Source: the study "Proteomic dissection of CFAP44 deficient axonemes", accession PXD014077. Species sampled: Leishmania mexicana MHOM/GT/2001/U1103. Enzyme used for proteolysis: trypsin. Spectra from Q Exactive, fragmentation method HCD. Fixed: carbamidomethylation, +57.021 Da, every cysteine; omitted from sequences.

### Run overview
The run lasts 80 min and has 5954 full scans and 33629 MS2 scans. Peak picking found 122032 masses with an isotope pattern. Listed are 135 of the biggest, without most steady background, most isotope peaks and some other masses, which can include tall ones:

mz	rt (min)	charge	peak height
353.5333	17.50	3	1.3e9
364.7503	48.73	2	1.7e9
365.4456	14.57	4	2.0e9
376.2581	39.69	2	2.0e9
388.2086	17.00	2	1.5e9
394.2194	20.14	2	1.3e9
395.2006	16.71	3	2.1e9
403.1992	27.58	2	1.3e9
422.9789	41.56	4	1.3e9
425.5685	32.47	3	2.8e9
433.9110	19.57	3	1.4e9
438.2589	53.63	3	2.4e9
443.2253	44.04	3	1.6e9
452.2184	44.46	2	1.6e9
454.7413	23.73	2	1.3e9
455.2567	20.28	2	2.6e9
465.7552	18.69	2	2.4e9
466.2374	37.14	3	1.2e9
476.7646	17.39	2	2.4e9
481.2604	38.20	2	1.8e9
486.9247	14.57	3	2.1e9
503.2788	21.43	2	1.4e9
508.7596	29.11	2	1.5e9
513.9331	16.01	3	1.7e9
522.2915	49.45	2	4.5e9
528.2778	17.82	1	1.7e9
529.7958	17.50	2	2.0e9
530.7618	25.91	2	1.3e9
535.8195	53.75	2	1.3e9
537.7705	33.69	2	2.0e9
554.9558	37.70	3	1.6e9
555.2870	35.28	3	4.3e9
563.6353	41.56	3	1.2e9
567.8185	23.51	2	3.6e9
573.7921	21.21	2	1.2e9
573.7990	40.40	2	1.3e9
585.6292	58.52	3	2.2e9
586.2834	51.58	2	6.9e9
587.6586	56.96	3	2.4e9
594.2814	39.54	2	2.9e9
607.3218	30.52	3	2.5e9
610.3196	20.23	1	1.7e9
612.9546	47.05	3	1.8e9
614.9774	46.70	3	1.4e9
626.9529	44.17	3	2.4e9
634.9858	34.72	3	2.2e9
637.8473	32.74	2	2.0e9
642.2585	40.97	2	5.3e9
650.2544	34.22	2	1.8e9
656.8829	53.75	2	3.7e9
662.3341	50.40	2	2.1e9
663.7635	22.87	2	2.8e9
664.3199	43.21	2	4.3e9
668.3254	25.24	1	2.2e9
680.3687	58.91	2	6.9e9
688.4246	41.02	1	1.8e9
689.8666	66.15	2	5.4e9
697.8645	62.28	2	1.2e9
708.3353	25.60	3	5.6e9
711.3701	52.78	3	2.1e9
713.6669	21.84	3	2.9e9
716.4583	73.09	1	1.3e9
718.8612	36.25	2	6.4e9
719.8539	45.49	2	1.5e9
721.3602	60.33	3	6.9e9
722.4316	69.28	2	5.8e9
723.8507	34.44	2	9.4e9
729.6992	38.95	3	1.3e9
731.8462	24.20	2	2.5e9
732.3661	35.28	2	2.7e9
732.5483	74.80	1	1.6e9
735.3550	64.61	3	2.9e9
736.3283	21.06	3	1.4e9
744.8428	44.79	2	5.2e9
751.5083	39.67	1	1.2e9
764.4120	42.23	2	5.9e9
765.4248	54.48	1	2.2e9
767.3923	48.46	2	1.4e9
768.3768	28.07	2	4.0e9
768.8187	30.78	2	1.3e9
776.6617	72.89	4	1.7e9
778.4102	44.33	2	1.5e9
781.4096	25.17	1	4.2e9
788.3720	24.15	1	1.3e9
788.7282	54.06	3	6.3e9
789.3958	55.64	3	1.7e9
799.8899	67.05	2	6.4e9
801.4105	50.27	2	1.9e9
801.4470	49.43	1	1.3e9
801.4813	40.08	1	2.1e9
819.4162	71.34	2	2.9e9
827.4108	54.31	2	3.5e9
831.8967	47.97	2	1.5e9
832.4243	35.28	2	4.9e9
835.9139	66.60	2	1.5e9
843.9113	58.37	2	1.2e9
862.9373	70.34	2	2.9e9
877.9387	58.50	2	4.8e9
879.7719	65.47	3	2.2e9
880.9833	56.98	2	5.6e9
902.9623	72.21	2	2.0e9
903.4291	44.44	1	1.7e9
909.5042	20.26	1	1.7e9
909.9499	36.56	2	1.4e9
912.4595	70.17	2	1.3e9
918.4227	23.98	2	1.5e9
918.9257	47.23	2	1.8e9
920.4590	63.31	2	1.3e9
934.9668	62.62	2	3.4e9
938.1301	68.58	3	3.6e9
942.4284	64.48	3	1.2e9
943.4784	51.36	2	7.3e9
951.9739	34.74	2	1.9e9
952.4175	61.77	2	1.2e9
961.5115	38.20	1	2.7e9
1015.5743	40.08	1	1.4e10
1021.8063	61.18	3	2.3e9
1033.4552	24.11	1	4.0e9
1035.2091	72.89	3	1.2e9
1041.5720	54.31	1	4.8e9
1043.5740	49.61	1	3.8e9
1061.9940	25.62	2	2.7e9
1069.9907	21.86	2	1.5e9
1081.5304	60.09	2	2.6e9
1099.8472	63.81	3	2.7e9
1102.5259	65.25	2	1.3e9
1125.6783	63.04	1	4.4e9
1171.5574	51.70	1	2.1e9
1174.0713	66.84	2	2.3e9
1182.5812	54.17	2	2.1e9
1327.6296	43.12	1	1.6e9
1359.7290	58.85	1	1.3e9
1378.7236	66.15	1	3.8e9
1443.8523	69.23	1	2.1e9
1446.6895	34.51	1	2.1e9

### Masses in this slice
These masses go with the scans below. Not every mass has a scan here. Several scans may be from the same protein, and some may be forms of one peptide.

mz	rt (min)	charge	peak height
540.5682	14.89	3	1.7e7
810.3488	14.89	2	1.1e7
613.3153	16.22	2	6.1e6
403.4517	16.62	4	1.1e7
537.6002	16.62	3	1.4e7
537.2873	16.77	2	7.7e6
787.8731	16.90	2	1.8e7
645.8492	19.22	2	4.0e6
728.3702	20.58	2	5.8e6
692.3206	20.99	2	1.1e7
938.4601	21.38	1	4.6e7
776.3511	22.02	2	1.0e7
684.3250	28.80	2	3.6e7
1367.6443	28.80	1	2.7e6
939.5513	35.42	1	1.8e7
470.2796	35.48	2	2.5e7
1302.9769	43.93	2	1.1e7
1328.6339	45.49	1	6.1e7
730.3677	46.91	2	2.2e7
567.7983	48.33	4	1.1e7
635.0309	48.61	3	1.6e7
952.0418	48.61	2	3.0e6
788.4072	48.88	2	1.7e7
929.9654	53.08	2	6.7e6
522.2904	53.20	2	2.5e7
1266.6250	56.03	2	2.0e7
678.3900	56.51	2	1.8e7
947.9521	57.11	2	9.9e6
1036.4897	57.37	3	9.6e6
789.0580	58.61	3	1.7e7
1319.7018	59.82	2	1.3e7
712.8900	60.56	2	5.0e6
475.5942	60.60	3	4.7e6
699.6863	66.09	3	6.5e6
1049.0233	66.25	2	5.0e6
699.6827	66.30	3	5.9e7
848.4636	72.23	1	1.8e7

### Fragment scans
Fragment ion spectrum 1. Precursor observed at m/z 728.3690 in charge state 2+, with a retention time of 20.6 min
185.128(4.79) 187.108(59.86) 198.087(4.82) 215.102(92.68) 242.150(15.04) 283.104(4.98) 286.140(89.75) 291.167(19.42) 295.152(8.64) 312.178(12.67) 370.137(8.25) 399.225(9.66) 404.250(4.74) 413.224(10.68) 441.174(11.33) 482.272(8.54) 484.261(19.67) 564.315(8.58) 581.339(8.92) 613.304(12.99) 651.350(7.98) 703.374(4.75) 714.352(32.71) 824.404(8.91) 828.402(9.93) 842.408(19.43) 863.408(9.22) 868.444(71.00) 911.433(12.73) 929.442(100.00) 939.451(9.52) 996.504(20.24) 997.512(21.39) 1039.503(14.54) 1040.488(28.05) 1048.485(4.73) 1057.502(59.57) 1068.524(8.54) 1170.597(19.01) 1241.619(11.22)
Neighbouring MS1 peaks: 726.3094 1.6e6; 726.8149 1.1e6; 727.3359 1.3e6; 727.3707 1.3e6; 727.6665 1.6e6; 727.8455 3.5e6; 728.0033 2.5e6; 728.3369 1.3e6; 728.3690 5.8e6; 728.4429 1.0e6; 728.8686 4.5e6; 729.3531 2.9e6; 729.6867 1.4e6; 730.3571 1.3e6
Interpreted peaks: 185.13 [internal-AL]; 187.11 [a2+]; 215.10 [b2+]; 242.15 [internal-LQ]; 286.14 [b3+]; 295.15 [y2-NH3+]; 312.18 [y2+]; 399.23 [b4+]; 413.22 [y3+]; 484.26 [y4+]; 613.30 [y5+]; 714.35 [y6+]; 824.40 [y7-H2O+]; 842.41 [y7+]; 911.43 [y8-H2O+]; 929.44 [y8+]; 1057.50 [y9+]; 1170.60 [y10+]; 1241.62 [y11+]
First choice: DVALQSQTEATHR (0.90)
Source protein: Uncharacterized protein (LMXM_08_29_1980, E9ALM6)

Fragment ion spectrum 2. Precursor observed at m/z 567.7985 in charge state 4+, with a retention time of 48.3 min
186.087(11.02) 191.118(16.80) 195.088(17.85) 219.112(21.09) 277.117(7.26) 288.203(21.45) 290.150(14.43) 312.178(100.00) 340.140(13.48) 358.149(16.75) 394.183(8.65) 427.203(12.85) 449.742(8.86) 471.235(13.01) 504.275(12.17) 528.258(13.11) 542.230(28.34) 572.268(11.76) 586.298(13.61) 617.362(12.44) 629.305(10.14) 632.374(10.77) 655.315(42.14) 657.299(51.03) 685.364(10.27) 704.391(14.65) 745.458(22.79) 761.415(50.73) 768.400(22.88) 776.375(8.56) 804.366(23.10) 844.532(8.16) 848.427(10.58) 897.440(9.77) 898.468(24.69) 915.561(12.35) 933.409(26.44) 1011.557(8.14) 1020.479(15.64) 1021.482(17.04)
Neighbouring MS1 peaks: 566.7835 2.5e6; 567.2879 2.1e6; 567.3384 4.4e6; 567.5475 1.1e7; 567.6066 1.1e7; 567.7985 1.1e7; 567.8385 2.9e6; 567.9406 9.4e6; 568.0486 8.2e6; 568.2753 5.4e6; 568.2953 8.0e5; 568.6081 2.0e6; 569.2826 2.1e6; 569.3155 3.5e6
Interpreted peaks: 186.09 [b2+]; 288.20 [y2+]; 394.18 [b4+]; 449.74 [y8++]; 504.28 [y4+]; 572.27 [b10++]; 617.36 [y5+]; 704.39 [y6+]; 761.42 [y7+]; 898.47 [y8+]; 1011.56 [y9+]
First choice: ANAHQQHLQDILHGSLSELR isolated at M+1 (0.99)
Source protein: Uncharacterized protein (LMXM_08_29_1980, E9ALM6)

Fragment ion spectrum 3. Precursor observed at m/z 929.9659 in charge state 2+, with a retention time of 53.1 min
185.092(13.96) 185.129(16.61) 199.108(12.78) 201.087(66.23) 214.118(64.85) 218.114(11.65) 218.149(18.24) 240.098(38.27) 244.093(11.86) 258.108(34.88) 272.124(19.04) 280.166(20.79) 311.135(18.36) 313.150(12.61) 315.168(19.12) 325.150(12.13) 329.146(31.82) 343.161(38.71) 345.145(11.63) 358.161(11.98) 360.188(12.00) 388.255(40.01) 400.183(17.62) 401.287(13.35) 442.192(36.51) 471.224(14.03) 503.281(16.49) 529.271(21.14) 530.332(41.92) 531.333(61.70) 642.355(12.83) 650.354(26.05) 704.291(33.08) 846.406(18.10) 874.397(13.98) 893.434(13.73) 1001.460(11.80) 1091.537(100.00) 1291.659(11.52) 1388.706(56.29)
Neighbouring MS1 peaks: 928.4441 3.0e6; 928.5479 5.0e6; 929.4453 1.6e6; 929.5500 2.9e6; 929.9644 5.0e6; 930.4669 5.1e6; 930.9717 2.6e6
Interpreted peaks: 214.12 [b3+]; 218.15 [y2+]; 272.12 [internal-AAE]; 311.14 [internal-AEQ-H2O]; 313.15 [internal-QPS]; 315.17 [a4+]; 325.15 [b4-H2O+]; 329.15 [internal-AEQ]; 343.16 [b4+]; 388.26 [y4+]; 400.18 [internal-AAEQ]; 442.19 [internal-EQPS]; 471.22 [b5+]; 503.28 [y5+]; 650.35 [y6+]; 704.29 [internal-PTNEFD]; 893.43 [y8+]; 1091.54 [y10+]; 1291.66 [y12+]; 1388.71 [y13+]
First choice: AAAEQPSLPTNEFDGLAK (0.99)
Source protein: Uncharacterized protein (LMXM_08_29_1980, E9ALM6)

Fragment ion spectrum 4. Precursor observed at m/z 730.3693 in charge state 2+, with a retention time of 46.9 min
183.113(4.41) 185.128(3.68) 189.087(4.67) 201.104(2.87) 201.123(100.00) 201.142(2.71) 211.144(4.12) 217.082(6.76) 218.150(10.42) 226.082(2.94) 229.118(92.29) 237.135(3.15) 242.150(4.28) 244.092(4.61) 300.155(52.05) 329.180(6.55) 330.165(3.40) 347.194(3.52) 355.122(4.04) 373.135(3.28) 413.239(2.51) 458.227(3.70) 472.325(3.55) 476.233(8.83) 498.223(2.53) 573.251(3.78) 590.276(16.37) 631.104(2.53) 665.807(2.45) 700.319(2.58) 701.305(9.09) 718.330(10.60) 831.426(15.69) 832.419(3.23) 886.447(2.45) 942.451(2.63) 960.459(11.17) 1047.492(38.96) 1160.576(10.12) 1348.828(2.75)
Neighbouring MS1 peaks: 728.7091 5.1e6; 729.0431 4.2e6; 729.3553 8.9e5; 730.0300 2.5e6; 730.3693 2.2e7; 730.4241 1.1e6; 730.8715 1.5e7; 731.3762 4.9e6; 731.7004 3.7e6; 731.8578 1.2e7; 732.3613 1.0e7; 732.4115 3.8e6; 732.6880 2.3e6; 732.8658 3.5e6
Interpreted peaks: 185.13 [internal-LA]; 189.09 [internal-SE-CO]; 201.12 [a2+]; 217.08 [internal-SE]; 218.15 [y2+]; 226.08 [internal-NE-H2O]; 229.12 [b2+]; 242.15 [internal-LQ]; 244.09 [internal-NE]; 300.16 [b3+]; 329.18 [y3-H2O+]; 330.17 [y3-NH3+]; 347.19 [y3+]; 355.12 [internal-NEE-H2O]; 373.14 [internal-NEE]; 413.24 [b4+]; 458.23 [y4-H2O+]; 476.23 [y4+]; 573.25 [y5-NH3+]; 590.28 [y5+]; 700.32 [y6-H2O+]; 701.31 [y6-NH3+]; 718.33 [y6+]; 831.43 [y7+]; 942.45 [y8-H2O+]; 960.46 [y8+]; 1047.49 [y9+]; 1160.58 [y10+]
First choice: DLALSELQNEEAK (0.99)
Source protein: Uncharacterized protein (LMXM_08_29_1980, E9ALM6)

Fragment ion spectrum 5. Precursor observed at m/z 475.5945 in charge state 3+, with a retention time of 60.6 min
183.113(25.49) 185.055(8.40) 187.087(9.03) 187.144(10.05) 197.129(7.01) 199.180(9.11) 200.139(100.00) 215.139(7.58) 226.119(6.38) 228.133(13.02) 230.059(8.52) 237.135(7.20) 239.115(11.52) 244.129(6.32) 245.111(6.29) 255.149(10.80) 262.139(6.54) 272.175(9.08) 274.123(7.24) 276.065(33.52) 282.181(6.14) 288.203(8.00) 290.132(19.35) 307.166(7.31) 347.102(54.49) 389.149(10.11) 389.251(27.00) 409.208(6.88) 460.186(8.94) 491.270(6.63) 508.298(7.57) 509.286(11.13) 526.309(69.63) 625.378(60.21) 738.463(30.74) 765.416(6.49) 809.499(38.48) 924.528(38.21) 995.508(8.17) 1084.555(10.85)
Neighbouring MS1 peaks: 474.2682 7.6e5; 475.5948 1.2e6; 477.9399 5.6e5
Interpreted peaks: 187.14 [internal-TL-CO]; 197.13 [internal-TL-H2O]; 200.14 [a2+]; 215.14 [internal-TL]; 228.13 [b2+]; 237.14 [internal-VH]; 239.12 [internal-HT]; 274.12 [internal-LC]; 276.07 [internal-CD]; 288.20 [y2+]; 347.10 [internal-CDA]; 389.15 [internal-LCD]; 389.25 [y3+]; 460.19 [internal-LCDA]; 508.30 [y4-H2O+]; 509.29 [y4-NH3+]; 526.31 [y4+]; 625.38 [y5+]; 738.46 [y6+]; 809.50 [y7+]; 924.53 [y8+]; 1084.56 [y9+]
First choice: NLLCDALVHTLR (0.99)
Source protein: Uncharacterized protein (LMXM_08_29_1980, E9ALM6)

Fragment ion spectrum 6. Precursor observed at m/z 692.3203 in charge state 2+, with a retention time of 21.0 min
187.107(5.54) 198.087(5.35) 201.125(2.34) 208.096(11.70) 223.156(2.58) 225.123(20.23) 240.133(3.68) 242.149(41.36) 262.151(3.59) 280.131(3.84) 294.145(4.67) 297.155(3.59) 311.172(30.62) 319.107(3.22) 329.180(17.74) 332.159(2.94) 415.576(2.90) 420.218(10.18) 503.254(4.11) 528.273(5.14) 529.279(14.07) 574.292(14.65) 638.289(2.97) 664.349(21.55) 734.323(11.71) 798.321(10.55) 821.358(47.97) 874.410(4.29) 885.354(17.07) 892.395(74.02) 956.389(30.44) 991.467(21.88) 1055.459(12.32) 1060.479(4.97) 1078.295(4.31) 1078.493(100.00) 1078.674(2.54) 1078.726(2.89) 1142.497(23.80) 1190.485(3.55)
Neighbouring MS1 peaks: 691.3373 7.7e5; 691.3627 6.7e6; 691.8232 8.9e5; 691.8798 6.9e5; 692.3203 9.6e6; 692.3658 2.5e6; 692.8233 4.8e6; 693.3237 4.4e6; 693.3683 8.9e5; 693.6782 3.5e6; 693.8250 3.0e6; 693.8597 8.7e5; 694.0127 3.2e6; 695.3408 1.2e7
Interpreted peaks: 225.12 [b2-NH3+]; 242.15 [b2+]; 262.15 [y2+]; 311.17 [b3-H2O+]; 319.11 [internal-ASC]; 329.18 [b3+]; 332.16 [y3-NH3+]; 420.22 [y4+]; 503.25 [y5-CH4SO+]; 574.29 [y6-CH4SO+]; 638.29 [y6+]; 734.32 [y7-CH4SO+]; 798.32 [y7+]; 821.36 [y8-CH4SO+]; 885.35 [y8+]; 892.40 [y9-CH4SO+]; 956.39 [y9+]; 991.47 [y10-CH4SO+]; 1055.46 [y10+]; 1078.49 [y11-CH4SO+]; 1142.50 [y11+]
First choice: LQSVASCAM(+15.99)ASSR (0.99)
Source protein: Glyceraldehyde-3-phosphate dehydrogenase-like protein (LMXM_34_4750, E9B703)

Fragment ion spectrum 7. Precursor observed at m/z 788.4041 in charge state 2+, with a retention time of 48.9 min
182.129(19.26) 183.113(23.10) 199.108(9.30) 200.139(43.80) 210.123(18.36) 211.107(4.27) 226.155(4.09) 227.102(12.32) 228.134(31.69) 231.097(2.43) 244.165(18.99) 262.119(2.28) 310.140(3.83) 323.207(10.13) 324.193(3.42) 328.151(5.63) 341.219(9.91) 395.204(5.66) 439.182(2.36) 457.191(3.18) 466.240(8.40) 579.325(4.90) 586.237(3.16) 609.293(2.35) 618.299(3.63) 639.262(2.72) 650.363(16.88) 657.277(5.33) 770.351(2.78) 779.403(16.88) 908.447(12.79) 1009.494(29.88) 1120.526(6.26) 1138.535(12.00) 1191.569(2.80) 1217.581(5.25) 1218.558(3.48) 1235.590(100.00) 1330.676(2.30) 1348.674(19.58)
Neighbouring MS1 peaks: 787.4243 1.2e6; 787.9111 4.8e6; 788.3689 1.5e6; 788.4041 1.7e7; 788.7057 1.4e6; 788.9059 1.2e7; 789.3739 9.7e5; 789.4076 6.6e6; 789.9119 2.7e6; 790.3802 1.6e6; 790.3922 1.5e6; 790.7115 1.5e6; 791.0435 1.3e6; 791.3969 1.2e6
Interpreted peaks: 199.11 [internal-PE-CO]; 200.14 [a2+]; 210.12 [b2-H2O+]; 211.11 [b2-NH3+]; 227.10 [internal-PE]; 228.13 [b2+]; 231.10 [internal-ET]; 310.14 [internal-PET-H2O]; 323.21 [b3-H2O+]; 324.19 [b3-NH3+]; 328.15 [internal-PET]; 341.22 [b3+]; 395.20 [y3+]; 457.19 [internal-PETE]; 466.24 [y4+]; 579.33 [y5+]; 586.24 [internal-PETEE]; 609.29 [y11-H2O++]; 618.30 [y11++]; 650.36 [y6+]; 657.28 [internal-PETEEA]; 779.40 [y7+]; 908.45 [y8+]; 1009.49 [y9+]; 1120.53 [y10-H2O+]; 1138.54 [y10+]; 1217.58 [y11-H2O+]; 1218.56 [y11-NH3+]; 1235.59 [y11+]; 1348.67 [y12+]
First choice: QVLPETEEALAGYR (0.99)
Source protein: Uncharacterized protein (LMXM_08_29_1980, E9ALM6)

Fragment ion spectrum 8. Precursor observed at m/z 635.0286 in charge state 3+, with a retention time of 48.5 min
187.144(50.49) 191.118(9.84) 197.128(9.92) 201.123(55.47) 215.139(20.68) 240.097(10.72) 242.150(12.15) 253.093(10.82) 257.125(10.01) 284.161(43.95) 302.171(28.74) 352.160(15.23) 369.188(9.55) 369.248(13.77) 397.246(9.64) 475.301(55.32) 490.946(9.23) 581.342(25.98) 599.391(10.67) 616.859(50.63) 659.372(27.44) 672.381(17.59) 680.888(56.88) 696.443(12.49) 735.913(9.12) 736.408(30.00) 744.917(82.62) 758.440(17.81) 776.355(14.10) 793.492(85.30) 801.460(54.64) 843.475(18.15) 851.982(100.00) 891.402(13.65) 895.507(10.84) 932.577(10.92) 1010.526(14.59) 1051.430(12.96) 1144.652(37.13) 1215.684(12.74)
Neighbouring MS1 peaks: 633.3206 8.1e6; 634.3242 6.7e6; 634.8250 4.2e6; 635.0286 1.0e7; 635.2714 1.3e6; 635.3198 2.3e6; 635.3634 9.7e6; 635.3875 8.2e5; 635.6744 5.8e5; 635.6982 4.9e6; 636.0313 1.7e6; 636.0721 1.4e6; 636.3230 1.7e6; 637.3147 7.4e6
Interpreted peaks: 187.14 [internal-LT-CO]; 197.13 [internal-LT-H2O]; 201.12 [b2+]; 215.14 [internal-LT]; 242.15 [internal-LQ]; 257.13 [internal-QQ]; 284.16 [b3-H2O+]; 302.17 [b3+]; 369.19 [internal-PDR]; 397.25 [y7++]; 475.30 [y8++]; 581.34 [y10++]; 599.39 [y5+]; 616.86 [y11++]; 672.38 [y12-NH3++]; 680.89 [y12++]; 696.44 [y6+]; 735.91 [y13-H2O++]; 736.41 [y13-NH3++]; 744.92 [y13++]; 793.49 [y7+]; 801.46 [y14++]; 843.48 [y15-NH3++]; 851.98 [y15++]; 1144.65 [y10-NH3+]; 1215.68 [y11-NH3+]
First choice: SLTLQQAPDRPPPILTR (0.99)
Source protein: Uncharacterized protein (LMXM_08_29_1980, E9ALM6)

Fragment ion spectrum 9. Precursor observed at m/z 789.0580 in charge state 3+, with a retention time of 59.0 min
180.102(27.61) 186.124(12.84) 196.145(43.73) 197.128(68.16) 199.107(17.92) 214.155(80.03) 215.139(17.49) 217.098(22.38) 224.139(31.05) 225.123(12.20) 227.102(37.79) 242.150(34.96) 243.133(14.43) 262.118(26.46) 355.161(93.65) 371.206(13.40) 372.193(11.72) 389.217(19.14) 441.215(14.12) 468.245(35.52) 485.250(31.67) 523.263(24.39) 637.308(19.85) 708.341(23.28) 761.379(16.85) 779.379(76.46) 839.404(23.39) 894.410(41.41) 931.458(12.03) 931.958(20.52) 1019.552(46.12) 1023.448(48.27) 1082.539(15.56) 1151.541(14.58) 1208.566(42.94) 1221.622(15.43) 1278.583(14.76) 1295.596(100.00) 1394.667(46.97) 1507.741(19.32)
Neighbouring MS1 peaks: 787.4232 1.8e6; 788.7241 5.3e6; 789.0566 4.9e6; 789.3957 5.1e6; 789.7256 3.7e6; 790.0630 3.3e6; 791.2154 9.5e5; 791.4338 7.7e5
Interpreted peaks: no assignments
First choice: none found
Part of the spectrum fits: QLFNPEQLVSGKEDAANNYAR/3 at m/z 788.73, with 242.15 [b2+]; 389.22 [b3+]; 523.26 [y4+]; 637.31 [y5+]; 708.34 [y6+]; 779.38 [y7+]; 894.41 [y8+]; 1023.45 [y9+]; 1151.54 [y10+]; 1208.57 [y11+]; 1295.60 [y12+]; 1394.67 [y13+]; 1507.74 [y14+]

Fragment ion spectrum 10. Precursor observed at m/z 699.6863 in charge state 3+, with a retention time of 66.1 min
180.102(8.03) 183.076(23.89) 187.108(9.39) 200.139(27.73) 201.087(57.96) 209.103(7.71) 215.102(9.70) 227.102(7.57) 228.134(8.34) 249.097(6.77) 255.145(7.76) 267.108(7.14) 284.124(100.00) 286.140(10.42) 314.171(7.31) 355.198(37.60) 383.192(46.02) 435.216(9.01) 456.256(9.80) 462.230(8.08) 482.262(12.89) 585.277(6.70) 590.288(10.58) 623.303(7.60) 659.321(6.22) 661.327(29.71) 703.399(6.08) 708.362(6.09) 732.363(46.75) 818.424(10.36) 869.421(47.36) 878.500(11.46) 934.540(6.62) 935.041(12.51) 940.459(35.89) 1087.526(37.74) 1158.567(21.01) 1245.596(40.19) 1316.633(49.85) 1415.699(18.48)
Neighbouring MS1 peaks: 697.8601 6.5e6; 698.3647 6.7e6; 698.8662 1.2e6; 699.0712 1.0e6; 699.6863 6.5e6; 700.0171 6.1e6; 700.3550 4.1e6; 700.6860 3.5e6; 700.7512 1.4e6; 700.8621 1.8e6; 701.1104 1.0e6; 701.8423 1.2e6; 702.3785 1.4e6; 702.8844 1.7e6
Interpreted peaks: 183.08 [b2-H2O+]; 187.11 [internal-DV-CO]; 201.09 [b2+]; 209.10 [internal-AH]; 215.10 [internal-DV]; 284.12 [internal-PAD]; 286.14 [internal-ADV]; 314.17 [internal-DVV]; 383.19 [internal-VPAD]; 435.22 [y8++]; 462.23 [y4+]; 482.26 [internal-PADVV]; 590.29 [y5+]; 623.30 [y12++]; 661.33 [y6+]; 732.36 [y7+]; 869.42 [y8+]; 940.46 [y9+]; 1087.53 [y10+]; 1158.57 [y11+]; 1245.60 [y12+]; 1316.63 [y13+]; 1415.70 [y14+]
First choice: EAVPADVVASAFAHAAQASER (0.99)
Source protein: Glyceraldehyde-3-phosphate dehydrogenase-like protein (LMXM_34_4750, E9B703)

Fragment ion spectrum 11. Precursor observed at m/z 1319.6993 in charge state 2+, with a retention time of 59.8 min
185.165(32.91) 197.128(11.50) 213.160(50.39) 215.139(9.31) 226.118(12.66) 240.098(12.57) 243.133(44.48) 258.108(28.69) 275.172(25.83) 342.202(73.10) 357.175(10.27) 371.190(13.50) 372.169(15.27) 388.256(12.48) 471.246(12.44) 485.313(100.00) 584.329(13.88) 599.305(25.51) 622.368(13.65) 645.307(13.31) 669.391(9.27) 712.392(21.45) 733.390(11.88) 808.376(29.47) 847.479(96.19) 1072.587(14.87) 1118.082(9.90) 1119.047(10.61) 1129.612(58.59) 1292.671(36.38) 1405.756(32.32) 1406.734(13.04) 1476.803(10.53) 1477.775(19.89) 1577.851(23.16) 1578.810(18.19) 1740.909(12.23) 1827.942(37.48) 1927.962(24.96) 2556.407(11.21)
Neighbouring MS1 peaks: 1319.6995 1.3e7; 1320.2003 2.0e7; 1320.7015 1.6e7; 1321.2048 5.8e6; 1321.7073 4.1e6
Interpreted peaks: 185.17 [a2+]; 213.16 [b2+]; 215.14 [internal-LE-CO]; 226.12 [internal-PQ]; 240.10 [internal-EQ-H2O]; 243.13 [internal-LE]; 258.11 [internal-EQ]; 275.17 [y3+]; 342.20 [b3+]; 357.18 [internal-EQV]; 371.19 [internal-IEQ]; 388.26 [y4+]; 485.31 [y5+]; 584.33 [b5+]; 622.37 [y6+]; 712.39 [b6+]; 847.48 [y8+]; 1072.59 [y10+]; 1129.61 [y11+]; 1292.67 [y12+]; 1405.76 [y13+]; 1476.80 [y14+]; 1577.85 [y15+]; 1740.91 [y16+]; 1827.94 [y17+]
First choice: VLEIEQVSYTALYGPQPQHPIGAK (0.98)
Source protein: Glyceraldehyde-3-phosphate dehydrogenase-like protein (LMXM_34_4750, E9B703)

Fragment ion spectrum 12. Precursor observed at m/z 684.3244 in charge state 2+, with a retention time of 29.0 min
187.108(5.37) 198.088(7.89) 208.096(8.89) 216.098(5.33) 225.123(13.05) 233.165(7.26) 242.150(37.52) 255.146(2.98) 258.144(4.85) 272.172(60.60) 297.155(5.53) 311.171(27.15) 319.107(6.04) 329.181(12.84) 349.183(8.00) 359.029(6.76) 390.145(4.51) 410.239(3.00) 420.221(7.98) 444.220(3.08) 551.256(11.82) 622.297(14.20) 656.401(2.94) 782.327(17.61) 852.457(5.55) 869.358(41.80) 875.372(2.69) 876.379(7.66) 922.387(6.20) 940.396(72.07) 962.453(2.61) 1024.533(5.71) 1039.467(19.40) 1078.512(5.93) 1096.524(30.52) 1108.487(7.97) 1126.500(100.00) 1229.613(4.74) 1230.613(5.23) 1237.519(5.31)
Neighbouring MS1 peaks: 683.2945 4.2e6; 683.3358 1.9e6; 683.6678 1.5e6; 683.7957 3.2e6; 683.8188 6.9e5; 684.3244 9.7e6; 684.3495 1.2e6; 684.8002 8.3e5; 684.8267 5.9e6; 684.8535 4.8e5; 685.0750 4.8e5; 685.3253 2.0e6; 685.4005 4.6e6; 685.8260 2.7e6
Relative to scan 6, this peptide measures about 15.99 Da lighter. The peaks in common include scan 6's b2+, b3+ and y4+. Shifted by that mass: scan 6's y6+ to 622.30, y7+ to 782.33, y8+ to 869.36, y9+ to 940.40, y10+ to 1039.47.
Interpreted peaks: 187.11 [internal-SV]; 198.09 [internal-QS-H2O]; 216.10 [internal-QS]; 225.12 [b2-NH3+]; 242.15 [b2+]; 258.14 [internal-SVA]; 311.17 [b3-H2O+]; 319.11 [internal-ASC]; 329.18 [b3+]; 349.18 [y3+]; 390.15 [internal-ASCA]; 410.24 [b4-H2O+]; 420.22 [y4+]; 551.26 [y5+]; 622.30 [y6+]; 782.33 [y7+]; 869.36 [y8+]; 922.39 [y9-H2O+]; 940.40 [y9+]; 1039.47 [y10+]; 1108.49 [y11-H2O+]; 1126.50 [y11+]; 1237.52 [y12-NH3+]
First choice: LQSVASCAMASSR (0.99)
Source protein: Glyceraldehyde-3-phosphate dehydrogenase-like protein (LMXM_34_4750, E9B703)

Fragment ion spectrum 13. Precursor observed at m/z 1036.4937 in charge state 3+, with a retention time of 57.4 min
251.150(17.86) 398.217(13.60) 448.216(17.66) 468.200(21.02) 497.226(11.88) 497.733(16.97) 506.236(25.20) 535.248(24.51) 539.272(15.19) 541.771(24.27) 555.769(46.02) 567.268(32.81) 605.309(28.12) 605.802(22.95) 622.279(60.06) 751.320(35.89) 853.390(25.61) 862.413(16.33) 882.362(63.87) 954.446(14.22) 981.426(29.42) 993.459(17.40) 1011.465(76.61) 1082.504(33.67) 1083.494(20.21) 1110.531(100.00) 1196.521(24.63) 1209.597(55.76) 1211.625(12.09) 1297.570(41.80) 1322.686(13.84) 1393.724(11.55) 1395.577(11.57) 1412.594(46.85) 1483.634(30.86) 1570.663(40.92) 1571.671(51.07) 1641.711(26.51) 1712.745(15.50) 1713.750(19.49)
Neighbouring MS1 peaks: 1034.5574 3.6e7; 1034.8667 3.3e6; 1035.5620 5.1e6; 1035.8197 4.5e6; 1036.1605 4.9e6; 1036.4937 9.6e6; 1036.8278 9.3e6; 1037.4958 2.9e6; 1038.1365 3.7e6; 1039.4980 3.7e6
Interpreted peaks: 448.22 [y4+]; 468.20 [b4+]; 497.23 [b11-H2O++]; 506.24 [b11++]; 535.25 [y5+]; 539.27 [a5+]; 555.77 [b12++]; 567.27 [b5+]; 605.31 [b13++]; 622.28 [y6+]; 751.32 [y7+]; 853.39 [b9+]; 882.36 [y8+]; 954.45 [b10+]; 981.43 [y9+]; 993.46 [b11-H2O+]; 1011.47 [b11+]; 1110.53 [b12+]; 1196.52 [y11+]; 1209.60 [b13+]; 1297.57 [y12+]; 1322.69 [b14+]; 1393.72 [b15+]; 1395.58 [y13-NH3+]; 1412.59 [y13+]; 1483.63 [y14+]; 1570.66 [y15+]; 1571.67 [y15+ isotope]; 1641.71 [y16+]; 1712.75 [y17+]; 1713.75 [y17+ isotope]
First choice: SWGHVTGGATGVVIAAASADTNTVMESSGSER isolated at M+2 (0.99)
Source protein: Glyceraldehyde-3-phosphate dehydrogenase-like protein (LMXM_34_4750, E9B703)

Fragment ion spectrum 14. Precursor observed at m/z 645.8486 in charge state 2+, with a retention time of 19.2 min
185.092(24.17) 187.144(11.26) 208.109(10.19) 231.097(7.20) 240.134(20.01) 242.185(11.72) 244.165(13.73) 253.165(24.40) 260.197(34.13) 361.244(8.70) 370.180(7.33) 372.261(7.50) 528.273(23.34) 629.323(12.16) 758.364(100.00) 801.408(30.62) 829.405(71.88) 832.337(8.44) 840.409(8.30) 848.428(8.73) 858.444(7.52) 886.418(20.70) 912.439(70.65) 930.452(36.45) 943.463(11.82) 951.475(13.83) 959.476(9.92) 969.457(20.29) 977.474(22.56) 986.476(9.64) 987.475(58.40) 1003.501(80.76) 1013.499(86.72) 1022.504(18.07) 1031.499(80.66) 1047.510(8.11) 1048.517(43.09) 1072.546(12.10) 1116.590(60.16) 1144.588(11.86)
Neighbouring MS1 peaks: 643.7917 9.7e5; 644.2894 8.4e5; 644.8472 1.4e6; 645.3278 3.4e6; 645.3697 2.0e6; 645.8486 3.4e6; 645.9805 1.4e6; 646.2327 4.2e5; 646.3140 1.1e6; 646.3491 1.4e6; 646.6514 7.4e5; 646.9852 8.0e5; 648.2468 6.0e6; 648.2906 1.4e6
Interpreted peaks: 231.10 [internal-ET]; 242.19 [y2-H2O+]; 253.17 [b2-NH3+]; 260.20 [y2+]; 361.24 [y3+]; 528.27 [b4+]; 629.32 [b5+]; 758.36 [b6+]; 801.41 [a7+]; 829.41 [b7+]; 912.44 [b8-H2O+]; 930.45 [b8+]; 1003.50 [y9-H2O+]; 1031.50 [b9+]; 1116.59 [a10+]; 1144.59 [b10+]
First choice: LREETEATTIK (0.99)
Source protein: Uncharacterized protein (LMXM_08_29_1980, E9ALM6)

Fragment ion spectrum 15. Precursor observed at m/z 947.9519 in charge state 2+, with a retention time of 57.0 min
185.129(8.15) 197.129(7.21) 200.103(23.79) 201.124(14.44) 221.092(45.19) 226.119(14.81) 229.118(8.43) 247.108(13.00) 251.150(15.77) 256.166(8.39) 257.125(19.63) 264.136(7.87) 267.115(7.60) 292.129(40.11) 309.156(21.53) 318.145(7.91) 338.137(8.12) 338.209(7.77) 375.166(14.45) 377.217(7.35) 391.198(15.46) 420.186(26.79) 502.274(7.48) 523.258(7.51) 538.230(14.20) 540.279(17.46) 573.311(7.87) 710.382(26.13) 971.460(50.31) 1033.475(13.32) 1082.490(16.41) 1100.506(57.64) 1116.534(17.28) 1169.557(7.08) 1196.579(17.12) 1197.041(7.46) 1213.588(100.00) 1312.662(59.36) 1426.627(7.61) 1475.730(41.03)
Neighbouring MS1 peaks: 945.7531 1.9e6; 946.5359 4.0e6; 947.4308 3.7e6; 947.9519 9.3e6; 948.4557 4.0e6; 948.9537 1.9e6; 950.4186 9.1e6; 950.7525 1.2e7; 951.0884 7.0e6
Interpreted peaks: 200.10 [internal-AQ]; 221.09 [b2+]; 257.13 [internal-GAQ]; 264.14 [a3+]; 292.13 [b3+]; 377.22 [y3+]; 391.20 [internal-QYV]; 420.19 [b4+]; 523.26 [y4-NH3+]; 540.28 [y4+]; 710.38 [y6+]; 971.46 [y8+]; 1082.49 [y9-H2O+]; 1100.51 [y9+]; 1213.59 [y10+]; 1312.66 [y11+]; 1475.73 [y12+]
First choice: YGAQYVLECTGLYTTR (0.99)
Source protein: Glyceraldehyde-3-phosphate dehydrogenase-like protein (LMXM_34_4750, E9B703)

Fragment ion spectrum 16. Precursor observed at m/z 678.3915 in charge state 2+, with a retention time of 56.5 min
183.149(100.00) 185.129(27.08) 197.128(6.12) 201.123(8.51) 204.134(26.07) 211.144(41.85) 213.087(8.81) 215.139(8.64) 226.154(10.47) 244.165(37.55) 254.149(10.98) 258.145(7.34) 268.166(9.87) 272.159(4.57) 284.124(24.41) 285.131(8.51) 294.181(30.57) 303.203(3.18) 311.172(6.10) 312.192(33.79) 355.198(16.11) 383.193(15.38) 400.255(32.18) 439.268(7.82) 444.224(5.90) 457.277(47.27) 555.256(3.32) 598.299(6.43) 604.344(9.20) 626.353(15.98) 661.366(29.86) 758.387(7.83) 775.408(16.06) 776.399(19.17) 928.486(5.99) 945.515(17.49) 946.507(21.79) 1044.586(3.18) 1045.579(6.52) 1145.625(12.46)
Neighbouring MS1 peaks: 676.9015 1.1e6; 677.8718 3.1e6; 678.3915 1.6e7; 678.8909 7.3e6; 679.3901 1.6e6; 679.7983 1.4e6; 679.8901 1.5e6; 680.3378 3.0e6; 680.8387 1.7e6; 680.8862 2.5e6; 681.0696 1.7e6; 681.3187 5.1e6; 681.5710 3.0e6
Interpreted peaks: 183.15 [a2+]; 197.13 [internal-PV]; 201.12 [internal-TV]; 204.13 [y2+]; 211.14 [b2+]; 215.14 [internal-IT]; 254.15 [internal-GPV]; 258.15 [internal-TVG]; 294.18 [b3-H2O+]; 303.20 [y3+]; 311.17 [internal-GPVG]; 312.19 [b3+]; 400.26 [y4+]; 457.28 [y5+]; 604.34 [y6+]; 661.37 [y7+]; 758.39 [y8-NH3+]; 775.41 [y8+]; 928.49 [y10-NH3+]; 945.52 [y10+]; 1044.59 [y11+]; 1145.63 [y12+]
First choice: PITVGINGFGPVGK (0.99)
Source protein: Glyceraldehyde-3-phosphate dehydrogenase-like protein (LMXM_34_4750, E9B703)

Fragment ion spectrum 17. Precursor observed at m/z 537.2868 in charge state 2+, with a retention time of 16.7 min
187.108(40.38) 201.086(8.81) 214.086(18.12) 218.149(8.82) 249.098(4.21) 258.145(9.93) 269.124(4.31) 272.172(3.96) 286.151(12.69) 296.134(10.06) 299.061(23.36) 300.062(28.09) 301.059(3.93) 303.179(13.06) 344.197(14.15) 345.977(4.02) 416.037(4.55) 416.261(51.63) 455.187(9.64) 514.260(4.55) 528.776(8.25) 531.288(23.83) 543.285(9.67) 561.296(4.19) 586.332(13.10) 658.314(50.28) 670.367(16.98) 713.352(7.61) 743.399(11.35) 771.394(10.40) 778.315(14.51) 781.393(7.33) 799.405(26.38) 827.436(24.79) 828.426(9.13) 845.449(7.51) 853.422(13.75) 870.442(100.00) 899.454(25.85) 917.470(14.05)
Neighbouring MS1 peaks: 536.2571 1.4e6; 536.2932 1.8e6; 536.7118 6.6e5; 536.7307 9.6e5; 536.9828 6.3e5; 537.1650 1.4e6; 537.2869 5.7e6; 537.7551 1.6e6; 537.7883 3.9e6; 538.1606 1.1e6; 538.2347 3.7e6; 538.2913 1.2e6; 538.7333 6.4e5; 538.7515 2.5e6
Interpreted peaks: 187.11 [b2+]; 201.09 [internal-AE]; 258.15 [b3+]; 286.15 [y2-NH3+]; 303.18 [y2+]; 344.20 [y5++]; 416.26 [y3+]; 514.26 [y4-NH3+]; 528.78 [precursor-NH3++]; 531.29 [y4+]; 543.29 [b5+]; 658.31 [b6+]; 670.37 [y5-NH3+]; 743.40 [a7+]; 771.39 [b7+]; 799.41 [y6-NH3+]; 870.44 [y7-NH3+]; 899.45 [b8+]
First choice: SVAERDLQR (0.99)
Source protein: Uncharacterized protein (LMXM_08_29_1980, E9ALM6)

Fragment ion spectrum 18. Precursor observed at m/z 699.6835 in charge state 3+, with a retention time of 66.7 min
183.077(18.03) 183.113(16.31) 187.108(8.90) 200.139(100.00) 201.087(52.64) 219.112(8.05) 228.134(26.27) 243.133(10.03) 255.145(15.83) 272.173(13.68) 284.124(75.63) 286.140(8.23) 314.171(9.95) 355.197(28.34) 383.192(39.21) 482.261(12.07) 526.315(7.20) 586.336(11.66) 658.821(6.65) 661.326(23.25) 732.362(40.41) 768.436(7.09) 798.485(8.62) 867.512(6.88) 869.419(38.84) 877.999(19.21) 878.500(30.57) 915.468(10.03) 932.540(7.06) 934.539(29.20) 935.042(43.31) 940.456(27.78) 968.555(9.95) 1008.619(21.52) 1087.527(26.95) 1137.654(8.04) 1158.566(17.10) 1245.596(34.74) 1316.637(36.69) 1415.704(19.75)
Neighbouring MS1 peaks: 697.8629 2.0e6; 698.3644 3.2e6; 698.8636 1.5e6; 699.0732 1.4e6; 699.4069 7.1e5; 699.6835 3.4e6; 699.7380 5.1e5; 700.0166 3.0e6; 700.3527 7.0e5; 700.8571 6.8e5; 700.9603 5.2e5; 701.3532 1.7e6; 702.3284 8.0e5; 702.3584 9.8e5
The same precursor as scan 10. The peaks in common include that scan's y7+, y8+, y9+, y10+, y11+, y12+, y13+ and y14+.
Interpreted peaks: 183.08 [b2-H2O+]; 201.09 [b2+]; 284.12 [internal-PAD]; 286.14 [internal-ADV]; 314.17 [internal-DVV]; 383.19 [internal-VPAD]; 482.26 [internal-PADVV]; 658.82 [y13++]; 661.33 [y6+]; 732.36 [y7+]; 869.42 [y8+]; 940.46 [y9+]; 1087.53 [y10+]; 1158.57 [y11+]; 1245.60 [y12+]; 1316.64 [y13+]; 1415.70 [y14+]
First choice: EAVPADVVASAFAHAAQASER (0.99)
Source protein: Glyceraldehyde-3-phosphate dehydrogenase-like protein (LMXM_34_4750, E9B703)

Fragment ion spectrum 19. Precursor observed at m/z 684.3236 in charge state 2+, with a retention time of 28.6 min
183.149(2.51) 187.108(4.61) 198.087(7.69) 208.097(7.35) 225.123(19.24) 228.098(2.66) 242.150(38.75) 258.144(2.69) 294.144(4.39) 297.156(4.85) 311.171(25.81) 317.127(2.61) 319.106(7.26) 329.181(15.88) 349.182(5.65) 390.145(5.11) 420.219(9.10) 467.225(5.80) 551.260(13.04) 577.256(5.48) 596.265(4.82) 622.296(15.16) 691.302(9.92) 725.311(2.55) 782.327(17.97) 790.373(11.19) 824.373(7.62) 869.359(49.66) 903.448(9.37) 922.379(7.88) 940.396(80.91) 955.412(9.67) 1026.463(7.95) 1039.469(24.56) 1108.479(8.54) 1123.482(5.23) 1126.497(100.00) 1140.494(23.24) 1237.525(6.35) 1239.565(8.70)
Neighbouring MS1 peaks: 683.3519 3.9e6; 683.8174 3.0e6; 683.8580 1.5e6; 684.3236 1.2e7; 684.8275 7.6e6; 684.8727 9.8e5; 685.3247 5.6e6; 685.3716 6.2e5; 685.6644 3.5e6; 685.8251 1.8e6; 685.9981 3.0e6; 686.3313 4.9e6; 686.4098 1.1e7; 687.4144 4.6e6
Same precursor as scan 12 and at about the same time. Shared peaks include that scan's y4+, y5+, y6+, y7+, y8+, y9+, y10+ and y11+.
Interpreted peaks: 187.11 [internal-SV]; 225.12 [b2-NH3+]; 242.15 [b2+]; 258.14 [internal-SVA]; 311.17 [b3-H2O+]; 319.11 [internal-ASC]; 329.18 [b3+]; 349.18 [y3+]; 390.15 [internal-ASCA]; 420.22 [y4+]; 551.26 [y5+]; 622.30 [y6+]; 782.33 [y7+]; 869.36 [y8+]; 922.38 [y9-H2O+]; 940.40 [y9+]; 1039.47 [y10+]; 1108.48 [y11-H2O+]; 1126.50 [y11+]; 1237.53 [y12-NH3+]
First choice: LQSVASCAMASSR (0.99)
Source protein: Glyceraldehyde-3-phosphate dehydrogenase-like protein (LMXM_34_4750, E9B703)

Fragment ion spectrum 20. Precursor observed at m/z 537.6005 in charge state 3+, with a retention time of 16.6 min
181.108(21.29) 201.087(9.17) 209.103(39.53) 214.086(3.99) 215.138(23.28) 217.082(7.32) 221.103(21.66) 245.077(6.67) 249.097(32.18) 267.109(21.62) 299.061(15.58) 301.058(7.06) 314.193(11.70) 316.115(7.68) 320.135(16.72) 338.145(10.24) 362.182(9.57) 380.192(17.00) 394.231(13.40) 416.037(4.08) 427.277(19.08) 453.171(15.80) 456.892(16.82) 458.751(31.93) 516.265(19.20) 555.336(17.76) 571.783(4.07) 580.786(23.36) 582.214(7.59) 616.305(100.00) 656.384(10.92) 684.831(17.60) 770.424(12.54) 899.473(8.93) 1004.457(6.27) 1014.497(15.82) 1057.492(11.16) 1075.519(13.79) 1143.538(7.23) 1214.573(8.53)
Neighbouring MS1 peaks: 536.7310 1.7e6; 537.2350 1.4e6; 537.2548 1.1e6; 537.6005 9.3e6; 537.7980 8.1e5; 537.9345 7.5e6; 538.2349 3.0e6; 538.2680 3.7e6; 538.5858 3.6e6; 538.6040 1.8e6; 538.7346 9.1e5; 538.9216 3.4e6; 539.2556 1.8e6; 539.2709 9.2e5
Interpreted peaks: 181.11 [internal-HA-CO]; 201.09 [internal-AE]; 209.10 [internal-HA]; 215.14 [a2+]; 217.08 [internal-ED-CO]; 245.08 [internal-ED]; 249.10 [internal-EH-H2O]; 267.11 [internal-EH]; 314.19 [y2-NH3+]; 316.12 [internal-AED]; 320.14 [internal-EHA-H2O]; 338.15 [internal-EHA]; 362.18 [b3-H2O+]; 380.19 [b3+]; 394.23 [y6++]; 427.28 [y3-NH3+]; 453.17 [internal-HAED]; 456.89 [y11+++]; 458.75 [y7++]; 516.27 [y8++]; 555.34 [y4-NH3+]; 571.78 [y9-H2O++]; 580.79 [y9++]; 616.31 [y10++]; 656.38 [y5-NH3+]; 684.83 [y11++]; 770.42 [y6-NH3+]; 899.47 [y7-NH3+]; 1014.50 [y8-NH3+]; 1143.54 [y9-NH3+]; 1214.57 [y10-NH3+]
First choice: LEHAEDENTQLRR (0.99)
Source protein: Uncharacterized protein (LMXM_08_29_1980, E9ALM6)

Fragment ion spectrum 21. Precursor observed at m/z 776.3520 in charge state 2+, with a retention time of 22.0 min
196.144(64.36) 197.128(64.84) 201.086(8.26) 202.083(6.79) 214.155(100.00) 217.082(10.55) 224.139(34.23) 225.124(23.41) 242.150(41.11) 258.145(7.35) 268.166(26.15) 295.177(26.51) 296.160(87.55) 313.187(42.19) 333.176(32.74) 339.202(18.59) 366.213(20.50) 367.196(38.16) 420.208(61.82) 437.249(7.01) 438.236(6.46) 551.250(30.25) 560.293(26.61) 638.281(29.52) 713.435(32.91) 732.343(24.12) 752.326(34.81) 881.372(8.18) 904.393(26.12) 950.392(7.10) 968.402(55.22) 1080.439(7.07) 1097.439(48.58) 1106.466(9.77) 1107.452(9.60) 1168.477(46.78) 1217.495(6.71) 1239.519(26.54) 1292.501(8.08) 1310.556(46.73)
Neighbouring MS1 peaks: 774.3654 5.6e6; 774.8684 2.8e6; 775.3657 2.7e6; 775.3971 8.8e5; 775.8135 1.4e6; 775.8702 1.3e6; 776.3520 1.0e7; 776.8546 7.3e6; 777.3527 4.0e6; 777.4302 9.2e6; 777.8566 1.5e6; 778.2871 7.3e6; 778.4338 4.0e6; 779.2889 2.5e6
Interpreted peaks: 201.09 [internal-AE]; 202.08 [internal-NS]; 214.16 [a2+]; 217.08 [internal-ES]; 224.14 [b2-H2O+]; 225.12 [b2-NH3+]; 242.15 [b2+]; 258.15 [y2-H2O+]; 295.18 [b3-H2O+]; 296.16 [b3-NH3+]; 313.19 [b3+]; 333.18 [y3+]; 366.21 [b4-H2O+]; 367.20 [b4-NH3+]; 420.21 [y4+]; 437.25 [b5-H2O+]; 438.24 [b5-NH3+]; 551.25 [y5+]; 638.28 [y6+]; 752.33 [y7+]; 881.37 [y8+]; 950.39 [y9-H2O+]; 968.40 [y9+]; 1097.44 [y10+]; 1168.48 [y11+]; 1239.52 [y12+]; 1310.56 [y13+]
First choice: QLAAAESENSMSGEK (0.99)
Source protein: Uncharacterized protein (LMXM_08_29_1980, E9ALM6)

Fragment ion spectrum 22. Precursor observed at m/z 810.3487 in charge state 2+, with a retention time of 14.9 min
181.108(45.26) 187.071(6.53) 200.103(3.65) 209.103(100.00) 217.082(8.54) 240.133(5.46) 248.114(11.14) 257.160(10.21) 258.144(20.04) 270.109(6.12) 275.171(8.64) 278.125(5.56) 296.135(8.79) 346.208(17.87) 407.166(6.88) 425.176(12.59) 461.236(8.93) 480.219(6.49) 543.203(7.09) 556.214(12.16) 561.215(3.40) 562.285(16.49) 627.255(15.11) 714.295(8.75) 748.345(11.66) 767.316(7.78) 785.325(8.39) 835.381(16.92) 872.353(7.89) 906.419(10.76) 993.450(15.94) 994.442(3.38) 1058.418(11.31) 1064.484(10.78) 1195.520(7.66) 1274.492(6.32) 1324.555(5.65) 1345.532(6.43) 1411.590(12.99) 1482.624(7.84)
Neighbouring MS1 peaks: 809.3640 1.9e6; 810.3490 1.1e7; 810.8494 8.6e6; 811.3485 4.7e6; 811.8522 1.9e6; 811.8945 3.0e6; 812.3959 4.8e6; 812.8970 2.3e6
Interpreted peaks: 181.11 [a2+]; 187.07 [internal-GE]; 200.10 [internal-AQ]; 209.10 [b2+]; 217.08 [internal-SE]; 257.16 [y2-H2O+]; 258.14 [y2-NH3+]; 275.17 [y2+]; 278.13 [b3-H2O+]; 296.14 [b3+]; 346.21 [y3+]; 407.17 [b4-H2O+]; 425.18 [b4+]; 461.24 [y4+]; 556.21 [b5+]; 562.29 [y5+]; 627.26 [b6+]; 714.30 [b7+]; 748.35 [y7+]; 767.32 [b8-H2O+]; 785.33 [b8+]; 835.38 [y8+]; 872.35 [b9+]; 906.42 [y9+]; 993.45 [y10+]; 1058.42 [b11+]; 1064.48 [y11+]; 1195.52 [y12+]; 1274.49 [b13+]; 1324.56 [y13+]; 1345.53 [b14+]; 1411.59 [y14+]; 1482.62 [y15+]
First choice: HASEMASASGETDAQK (0.99)
Source protein: Uncharacterized protein (LMXM_08_29_1980, E9ALM6)

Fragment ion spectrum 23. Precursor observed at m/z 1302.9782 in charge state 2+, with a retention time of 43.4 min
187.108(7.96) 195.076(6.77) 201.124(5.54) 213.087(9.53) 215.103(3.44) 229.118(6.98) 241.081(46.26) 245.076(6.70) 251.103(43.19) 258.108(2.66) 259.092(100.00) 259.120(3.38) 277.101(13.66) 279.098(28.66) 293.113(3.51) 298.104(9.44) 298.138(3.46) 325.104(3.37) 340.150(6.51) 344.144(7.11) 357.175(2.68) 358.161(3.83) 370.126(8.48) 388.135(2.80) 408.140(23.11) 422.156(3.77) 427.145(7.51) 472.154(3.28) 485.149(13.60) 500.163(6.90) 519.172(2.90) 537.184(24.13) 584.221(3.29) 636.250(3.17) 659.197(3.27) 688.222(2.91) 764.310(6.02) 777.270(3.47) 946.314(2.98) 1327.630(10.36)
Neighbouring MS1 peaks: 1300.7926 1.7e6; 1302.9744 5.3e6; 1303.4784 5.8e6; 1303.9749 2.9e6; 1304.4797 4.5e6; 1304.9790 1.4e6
Interpreted peaks: no assignments
First choice: no confident match

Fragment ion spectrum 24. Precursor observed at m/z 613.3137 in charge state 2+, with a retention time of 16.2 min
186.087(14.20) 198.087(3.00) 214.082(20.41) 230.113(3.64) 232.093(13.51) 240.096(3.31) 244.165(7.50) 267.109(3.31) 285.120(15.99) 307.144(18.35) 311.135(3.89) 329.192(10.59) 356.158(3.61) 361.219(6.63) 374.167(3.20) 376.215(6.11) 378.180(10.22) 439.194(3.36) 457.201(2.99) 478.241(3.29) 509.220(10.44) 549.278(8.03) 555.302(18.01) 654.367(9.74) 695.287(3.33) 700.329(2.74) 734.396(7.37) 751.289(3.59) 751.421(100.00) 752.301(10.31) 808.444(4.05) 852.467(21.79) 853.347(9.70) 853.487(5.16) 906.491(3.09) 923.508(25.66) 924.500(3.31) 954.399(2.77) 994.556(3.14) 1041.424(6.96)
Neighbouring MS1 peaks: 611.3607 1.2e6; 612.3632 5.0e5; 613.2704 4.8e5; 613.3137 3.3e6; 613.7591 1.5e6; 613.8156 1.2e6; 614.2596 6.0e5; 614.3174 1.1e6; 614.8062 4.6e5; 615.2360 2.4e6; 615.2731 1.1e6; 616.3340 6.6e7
Interpreted peaks: 214.08 [b3-H2O+]; 230.11 [internal-SAA]; 232.09 [b3+]; 285.12 [b4-H2O+]; 356.16 [b5-H2O+]; 361.22 [y3+]; 374.17 [b5+]; 376.22 [y7++]; 457.20 [b6-H2O+]; 478.24 [internal-PVGHS]; 555.30 [y5+]; 654.37 [y6+]; 734.40 [y7-NH3+]; 751.42 [y7+]; 852.47 [y8+]; 906.49 [y9-NH3+]; 923.51 [y9+]
First choice: SGSAATPVGHSVR (0.90)
Source protein: Uncharacterized protein (LMXM_08_29_1980, E9ALM6)

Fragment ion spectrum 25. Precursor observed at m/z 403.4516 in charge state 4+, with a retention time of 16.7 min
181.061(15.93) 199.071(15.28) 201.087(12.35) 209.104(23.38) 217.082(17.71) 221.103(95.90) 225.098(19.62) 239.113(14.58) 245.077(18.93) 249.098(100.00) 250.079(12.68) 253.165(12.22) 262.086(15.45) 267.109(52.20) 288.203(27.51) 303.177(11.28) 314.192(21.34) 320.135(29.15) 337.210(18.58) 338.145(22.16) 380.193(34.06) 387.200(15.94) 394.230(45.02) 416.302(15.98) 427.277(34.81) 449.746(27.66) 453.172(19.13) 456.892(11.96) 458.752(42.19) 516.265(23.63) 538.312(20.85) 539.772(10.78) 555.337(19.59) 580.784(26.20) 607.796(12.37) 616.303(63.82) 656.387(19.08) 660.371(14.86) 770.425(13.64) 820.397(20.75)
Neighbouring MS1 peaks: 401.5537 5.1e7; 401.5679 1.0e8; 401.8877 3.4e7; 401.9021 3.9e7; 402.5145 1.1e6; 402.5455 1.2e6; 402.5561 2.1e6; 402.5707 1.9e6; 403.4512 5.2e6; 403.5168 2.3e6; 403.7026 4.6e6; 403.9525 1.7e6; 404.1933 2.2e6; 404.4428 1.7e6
Same neutral mass as scan 20, in a different charge state and at about the same time. Shared peaks include scan 20's b3+, y6++, y7++, y8++, y9++, y10++ and y11+++.
Interpreted peaks: 314.19 [y2-NH3+]; 320.14 [internal-EHA-H2O]; 337.21 [y5++]; 338.15 [internal-EHA]; 380.19 [b3+]; 394.23 [y6++]; 427.28 [y3-NH3+]; 449.75 [y7-H2O++]; 453.17 [internal-HAED]; 456.89 [y11+++]; 458.75 [y7++]; 516.27 [y8++]; 555.34 [y4-NH3+]; 580.78 [y9++]; 607.80 [y10-NH3++]; 616.30 [y10++]; 656.39 [y5-NH3+]; 770.43 [y6-NH3+]
First choice: LEHAEDENTQLRR (0.99)
Source protein: Uncharacterized protein (LMXM_08_29_1980, E9ALM6)

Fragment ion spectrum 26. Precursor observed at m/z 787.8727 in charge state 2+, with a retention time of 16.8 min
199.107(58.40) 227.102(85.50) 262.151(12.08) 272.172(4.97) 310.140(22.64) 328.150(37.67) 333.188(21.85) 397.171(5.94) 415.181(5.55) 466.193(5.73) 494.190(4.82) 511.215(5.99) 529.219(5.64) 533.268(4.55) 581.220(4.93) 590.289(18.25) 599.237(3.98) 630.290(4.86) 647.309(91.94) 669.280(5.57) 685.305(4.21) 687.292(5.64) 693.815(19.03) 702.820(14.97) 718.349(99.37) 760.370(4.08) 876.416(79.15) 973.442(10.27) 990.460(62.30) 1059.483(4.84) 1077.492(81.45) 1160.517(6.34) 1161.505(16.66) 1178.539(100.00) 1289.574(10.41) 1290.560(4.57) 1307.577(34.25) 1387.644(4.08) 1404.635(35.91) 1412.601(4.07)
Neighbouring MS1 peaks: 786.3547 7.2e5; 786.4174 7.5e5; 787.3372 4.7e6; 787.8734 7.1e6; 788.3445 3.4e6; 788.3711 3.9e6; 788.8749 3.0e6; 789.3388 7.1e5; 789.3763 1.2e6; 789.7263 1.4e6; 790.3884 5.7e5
Interpreted peaks: 199.11 [internal-PE-CO]; 227.10 [internal-PE]; 262.15 [y2+]; 310.14 [internal-PET-H2O]; 328.15 [internal-PET]; 333.19 [y3+]; 415.18 [internal-PETS]; 533.27 [y5+]; 590.29 [y6+]; 630.29 [y7-NH3+]; 647.31 [y7+]; 693.82 [y15-H2O++]; 702.82 [y15++]; 718.35 [y8+]; 876.42 [y10+]; 973.44 [y11-NH3+]; 990.46 [y11+]; 1059.48 [y12-H2O+]; 1077.49 [y12+]; 1161.51 [y13-NH3+]; 1178.54 [y13+]; 1289.57 [y14-H2O+]; 1290.56 [y14-NH3+]; 1307.58 [y14+]; 1404.64 [y15+]
First choice: VAPETSNSAAGGAEASR (0.99)
Source protein: Uncharacterized protein (LMXM_08_29_1980, E9ALM6)

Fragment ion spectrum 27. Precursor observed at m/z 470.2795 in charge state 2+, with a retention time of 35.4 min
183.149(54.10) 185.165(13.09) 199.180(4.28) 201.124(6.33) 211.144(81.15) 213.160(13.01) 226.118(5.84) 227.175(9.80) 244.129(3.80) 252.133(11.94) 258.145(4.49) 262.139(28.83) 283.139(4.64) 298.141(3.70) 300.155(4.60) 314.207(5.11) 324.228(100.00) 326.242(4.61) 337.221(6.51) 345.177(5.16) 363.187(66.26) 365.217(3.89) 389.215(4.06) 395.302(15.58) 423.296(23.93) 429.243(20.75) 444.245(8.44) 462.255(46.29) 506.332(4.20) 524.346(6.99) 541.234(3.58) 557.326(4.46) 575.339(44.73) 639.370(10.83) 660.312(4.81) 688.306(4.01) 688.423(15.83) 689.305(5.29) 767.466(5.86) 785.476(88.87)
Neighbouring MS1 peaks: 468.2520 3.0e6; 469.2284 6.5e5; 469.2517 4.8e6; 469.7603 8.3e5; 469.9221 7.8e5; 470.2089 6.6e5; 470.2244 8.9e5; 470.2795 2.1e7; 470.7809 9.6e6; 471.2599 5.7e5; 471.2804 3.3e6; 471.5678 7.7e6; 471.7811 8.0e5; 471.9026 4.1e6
Interpreted peaks: 183.15 [internal-PI-CO]; 185.17 [internal-LV-CO]; 199.18 [internal-IL-CO]; 201.12 [internal-VT]; 211.14 [internal-PI]; 213.16 [internal-LV]; 227.18 [internal-IL]; 244.13 [y2-H2O+]; 252.13 [b3+]; 262.14 [y2+]; 314.21 [internal-LVT]; 324.23 [internal-PIL]; 326.24 [internal-ILV]; 337.22 [a4+]; 345.18 [y3-H2O+]; 363.19 [y3+]; 365.22 [b4+]; 423.30 [internal-PILV]; 444.25 [y4-H2O+]; 462.26 [y4+]; 524.35 [internal-PILVT]; 557.33 [y5-H2O+]; 575.34 [y5+]; 639.37 [internal-PILVTD]; 688.42 [y6+]; 767.47 [y7-H2O+]; 785.48 [y7+]
First choice: GPPILVTDK (0.99)
Source protein: Glyceraldehyde-3-phosphate dehydrogenase-like protein (LMXM_34_4750, E9B703)

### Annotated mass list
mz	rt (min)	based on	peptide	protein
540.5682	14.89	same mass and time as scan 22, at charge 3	HASEMASASGETDAQK	Uncharacterized protein (E9ALM6)
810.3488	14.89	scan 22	HASEMASASGETDAQK	Uncharacterized protein (E9ALM6)
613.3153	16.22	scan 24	SGSAATPVGHSVR	Uncharacterized protein (E9ALM6)
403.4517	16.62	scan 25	LEHAEDENTQLRR	Uncharacterized protein (E9ALM6)
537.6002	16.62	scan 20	LEHAEDENTQLRR	Uncharacterized protein (E9ALM6)
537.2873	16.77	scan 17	SVAERDLQR	Uncharacterized protein (E9ALM6)
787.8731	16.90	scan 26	VAPETSNSAAGGAEASR	Uncharacterized protein (E9ALM6)
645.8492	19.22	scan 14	LREETEATTIK	Uncharacterized protein (E9ALM6)
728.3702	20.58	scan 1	DVALQSQTEATHR	Uncharacterized protein (E9ALM6)
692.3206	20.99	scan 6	LQSVASCAM(+15.99)ASSR	Glyceraldehyde-3-phosphate dehydrogenase-like protein (E9B703)
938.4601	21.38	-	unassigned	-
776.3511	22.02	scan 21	QLAAAESENSMSGEK	Uncharacterized protein (E9ALM6)
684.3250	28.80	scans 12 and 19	LQSVASCAMASSR	Glyceraldehyde-3-phosphate dehydrogenase-like protein (E9B703)
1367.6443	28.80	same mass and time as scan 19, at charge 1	LQSVASCAMASSR	Glyceraldehyde-3-phosphate dehydrogenase-like protein (E9B703)
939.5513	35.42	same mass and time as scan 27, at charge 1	GPPILVTDK	Glyceraldehyde-3-phosphate dehydrogenase-like protein (E9B703)
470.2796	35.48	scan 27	GPPILVTDK	Glyceraldehyde-3-phosphate dehydrogenase-like protein (E9B703)
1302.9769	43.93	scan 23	unassigned	-
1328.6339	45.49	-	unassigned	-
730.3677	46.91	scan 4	DLALSELQNEEAK	Uncharacterized protein (E9ALM6)
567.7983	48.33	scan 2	ANAHQQHLQDILHGSLSELR isolated at M+1	Uncharacterized protein (E9ALM6)
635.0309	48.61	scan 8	SLTLQQAPDRPPPILTR	Uncharacterized protein (E9ALM6)
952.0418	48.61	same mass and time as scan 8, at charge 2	SLTLQQAPDRPPPILTR	Uncharacterized protein (E9ALM6)
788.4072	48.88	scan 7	QVLPETEEALAGYR	Uncharacterized protein (E9ALM6)
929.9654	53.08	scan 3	AAAEQPSLPTNEFDGLAK	Uncharacterized protein (E9ALM6)
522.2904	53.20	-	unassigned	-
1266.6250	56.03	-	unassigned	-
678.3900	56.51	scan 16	PITVGINGFGPVGK	Glyceraldehyde-3-phosphate dehydrogenase-like protein (E9B703)
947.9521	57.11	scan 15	YGAQYVLECTGLYTTR	Glyceraldehyde-3-phosphate dehydrogenase-like protein (E9B703)
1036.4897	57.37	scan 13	SWGHVTGGATGVVIAAASADTNTVMESSGSER isolated at M+2	Glyceraldehyde-3-phosphate dehydrogenase-like protein (E9B703)
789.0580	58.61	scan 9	unassigned	-
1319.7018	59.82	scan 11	VLEIEQVSYTALYGPQPQHPIGAK	Glyceraldehyde-3-phosphate dehydrogenase-like protein (E9B703)
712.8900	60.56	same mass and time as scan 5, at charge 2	NLLCDALVHTLR	Uncharacterized protein (E9ALM6)
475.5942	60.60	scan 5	NLLCDALVHTLR	Uncharacterized protein (E9ALM6)
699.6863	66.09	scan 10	EAVPADVVASAFAHAAQASER	Glyceraldehyde-3-phosphate dehydrogenase-like protein (E9B703)
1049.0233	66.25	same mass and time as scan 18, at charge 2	EAVPADVVASAFAHAAQASER	Glyceraldehyde-3-phosphate dehydrogenase-like protein (E9B703)
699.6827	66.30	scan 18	EAVPADVVASAFAHAAQASER	Glyceraldehyde-3-phosphate dehydrogenase-like protein (E9B703)
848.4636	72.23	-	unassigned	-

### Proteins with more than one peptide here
- Scans 1, 2, 3, 4, 5, 7, 8, 14, 17, 20, 21, 22, 24, 25 and 26: 14 peptides of Uncharacterized protein (LMXM_08_29_1980, E9ALM6). These scans cover residues 337-347, 668-685, 720-736, 794-806, 839-847, 881-893, 904-918, 1012-1028, 1081-1093, 1523-1536, 1604-1619, 1637-1648, 1689-1708 and 1786-1798 of its 1935 residues.
- Scans 6, 10, 11, 12, 13, 15, 16, 18, 19 and 27: 7 peptides of Glyceraldehyde-3-phosphate dehydrogenase-like protein (LMXM_34_4750, E9B703). These scans cover residues 2-15, 57-65, 94-109, 112-143, 171-194, 206-218 and 259-279 of its 349 residues.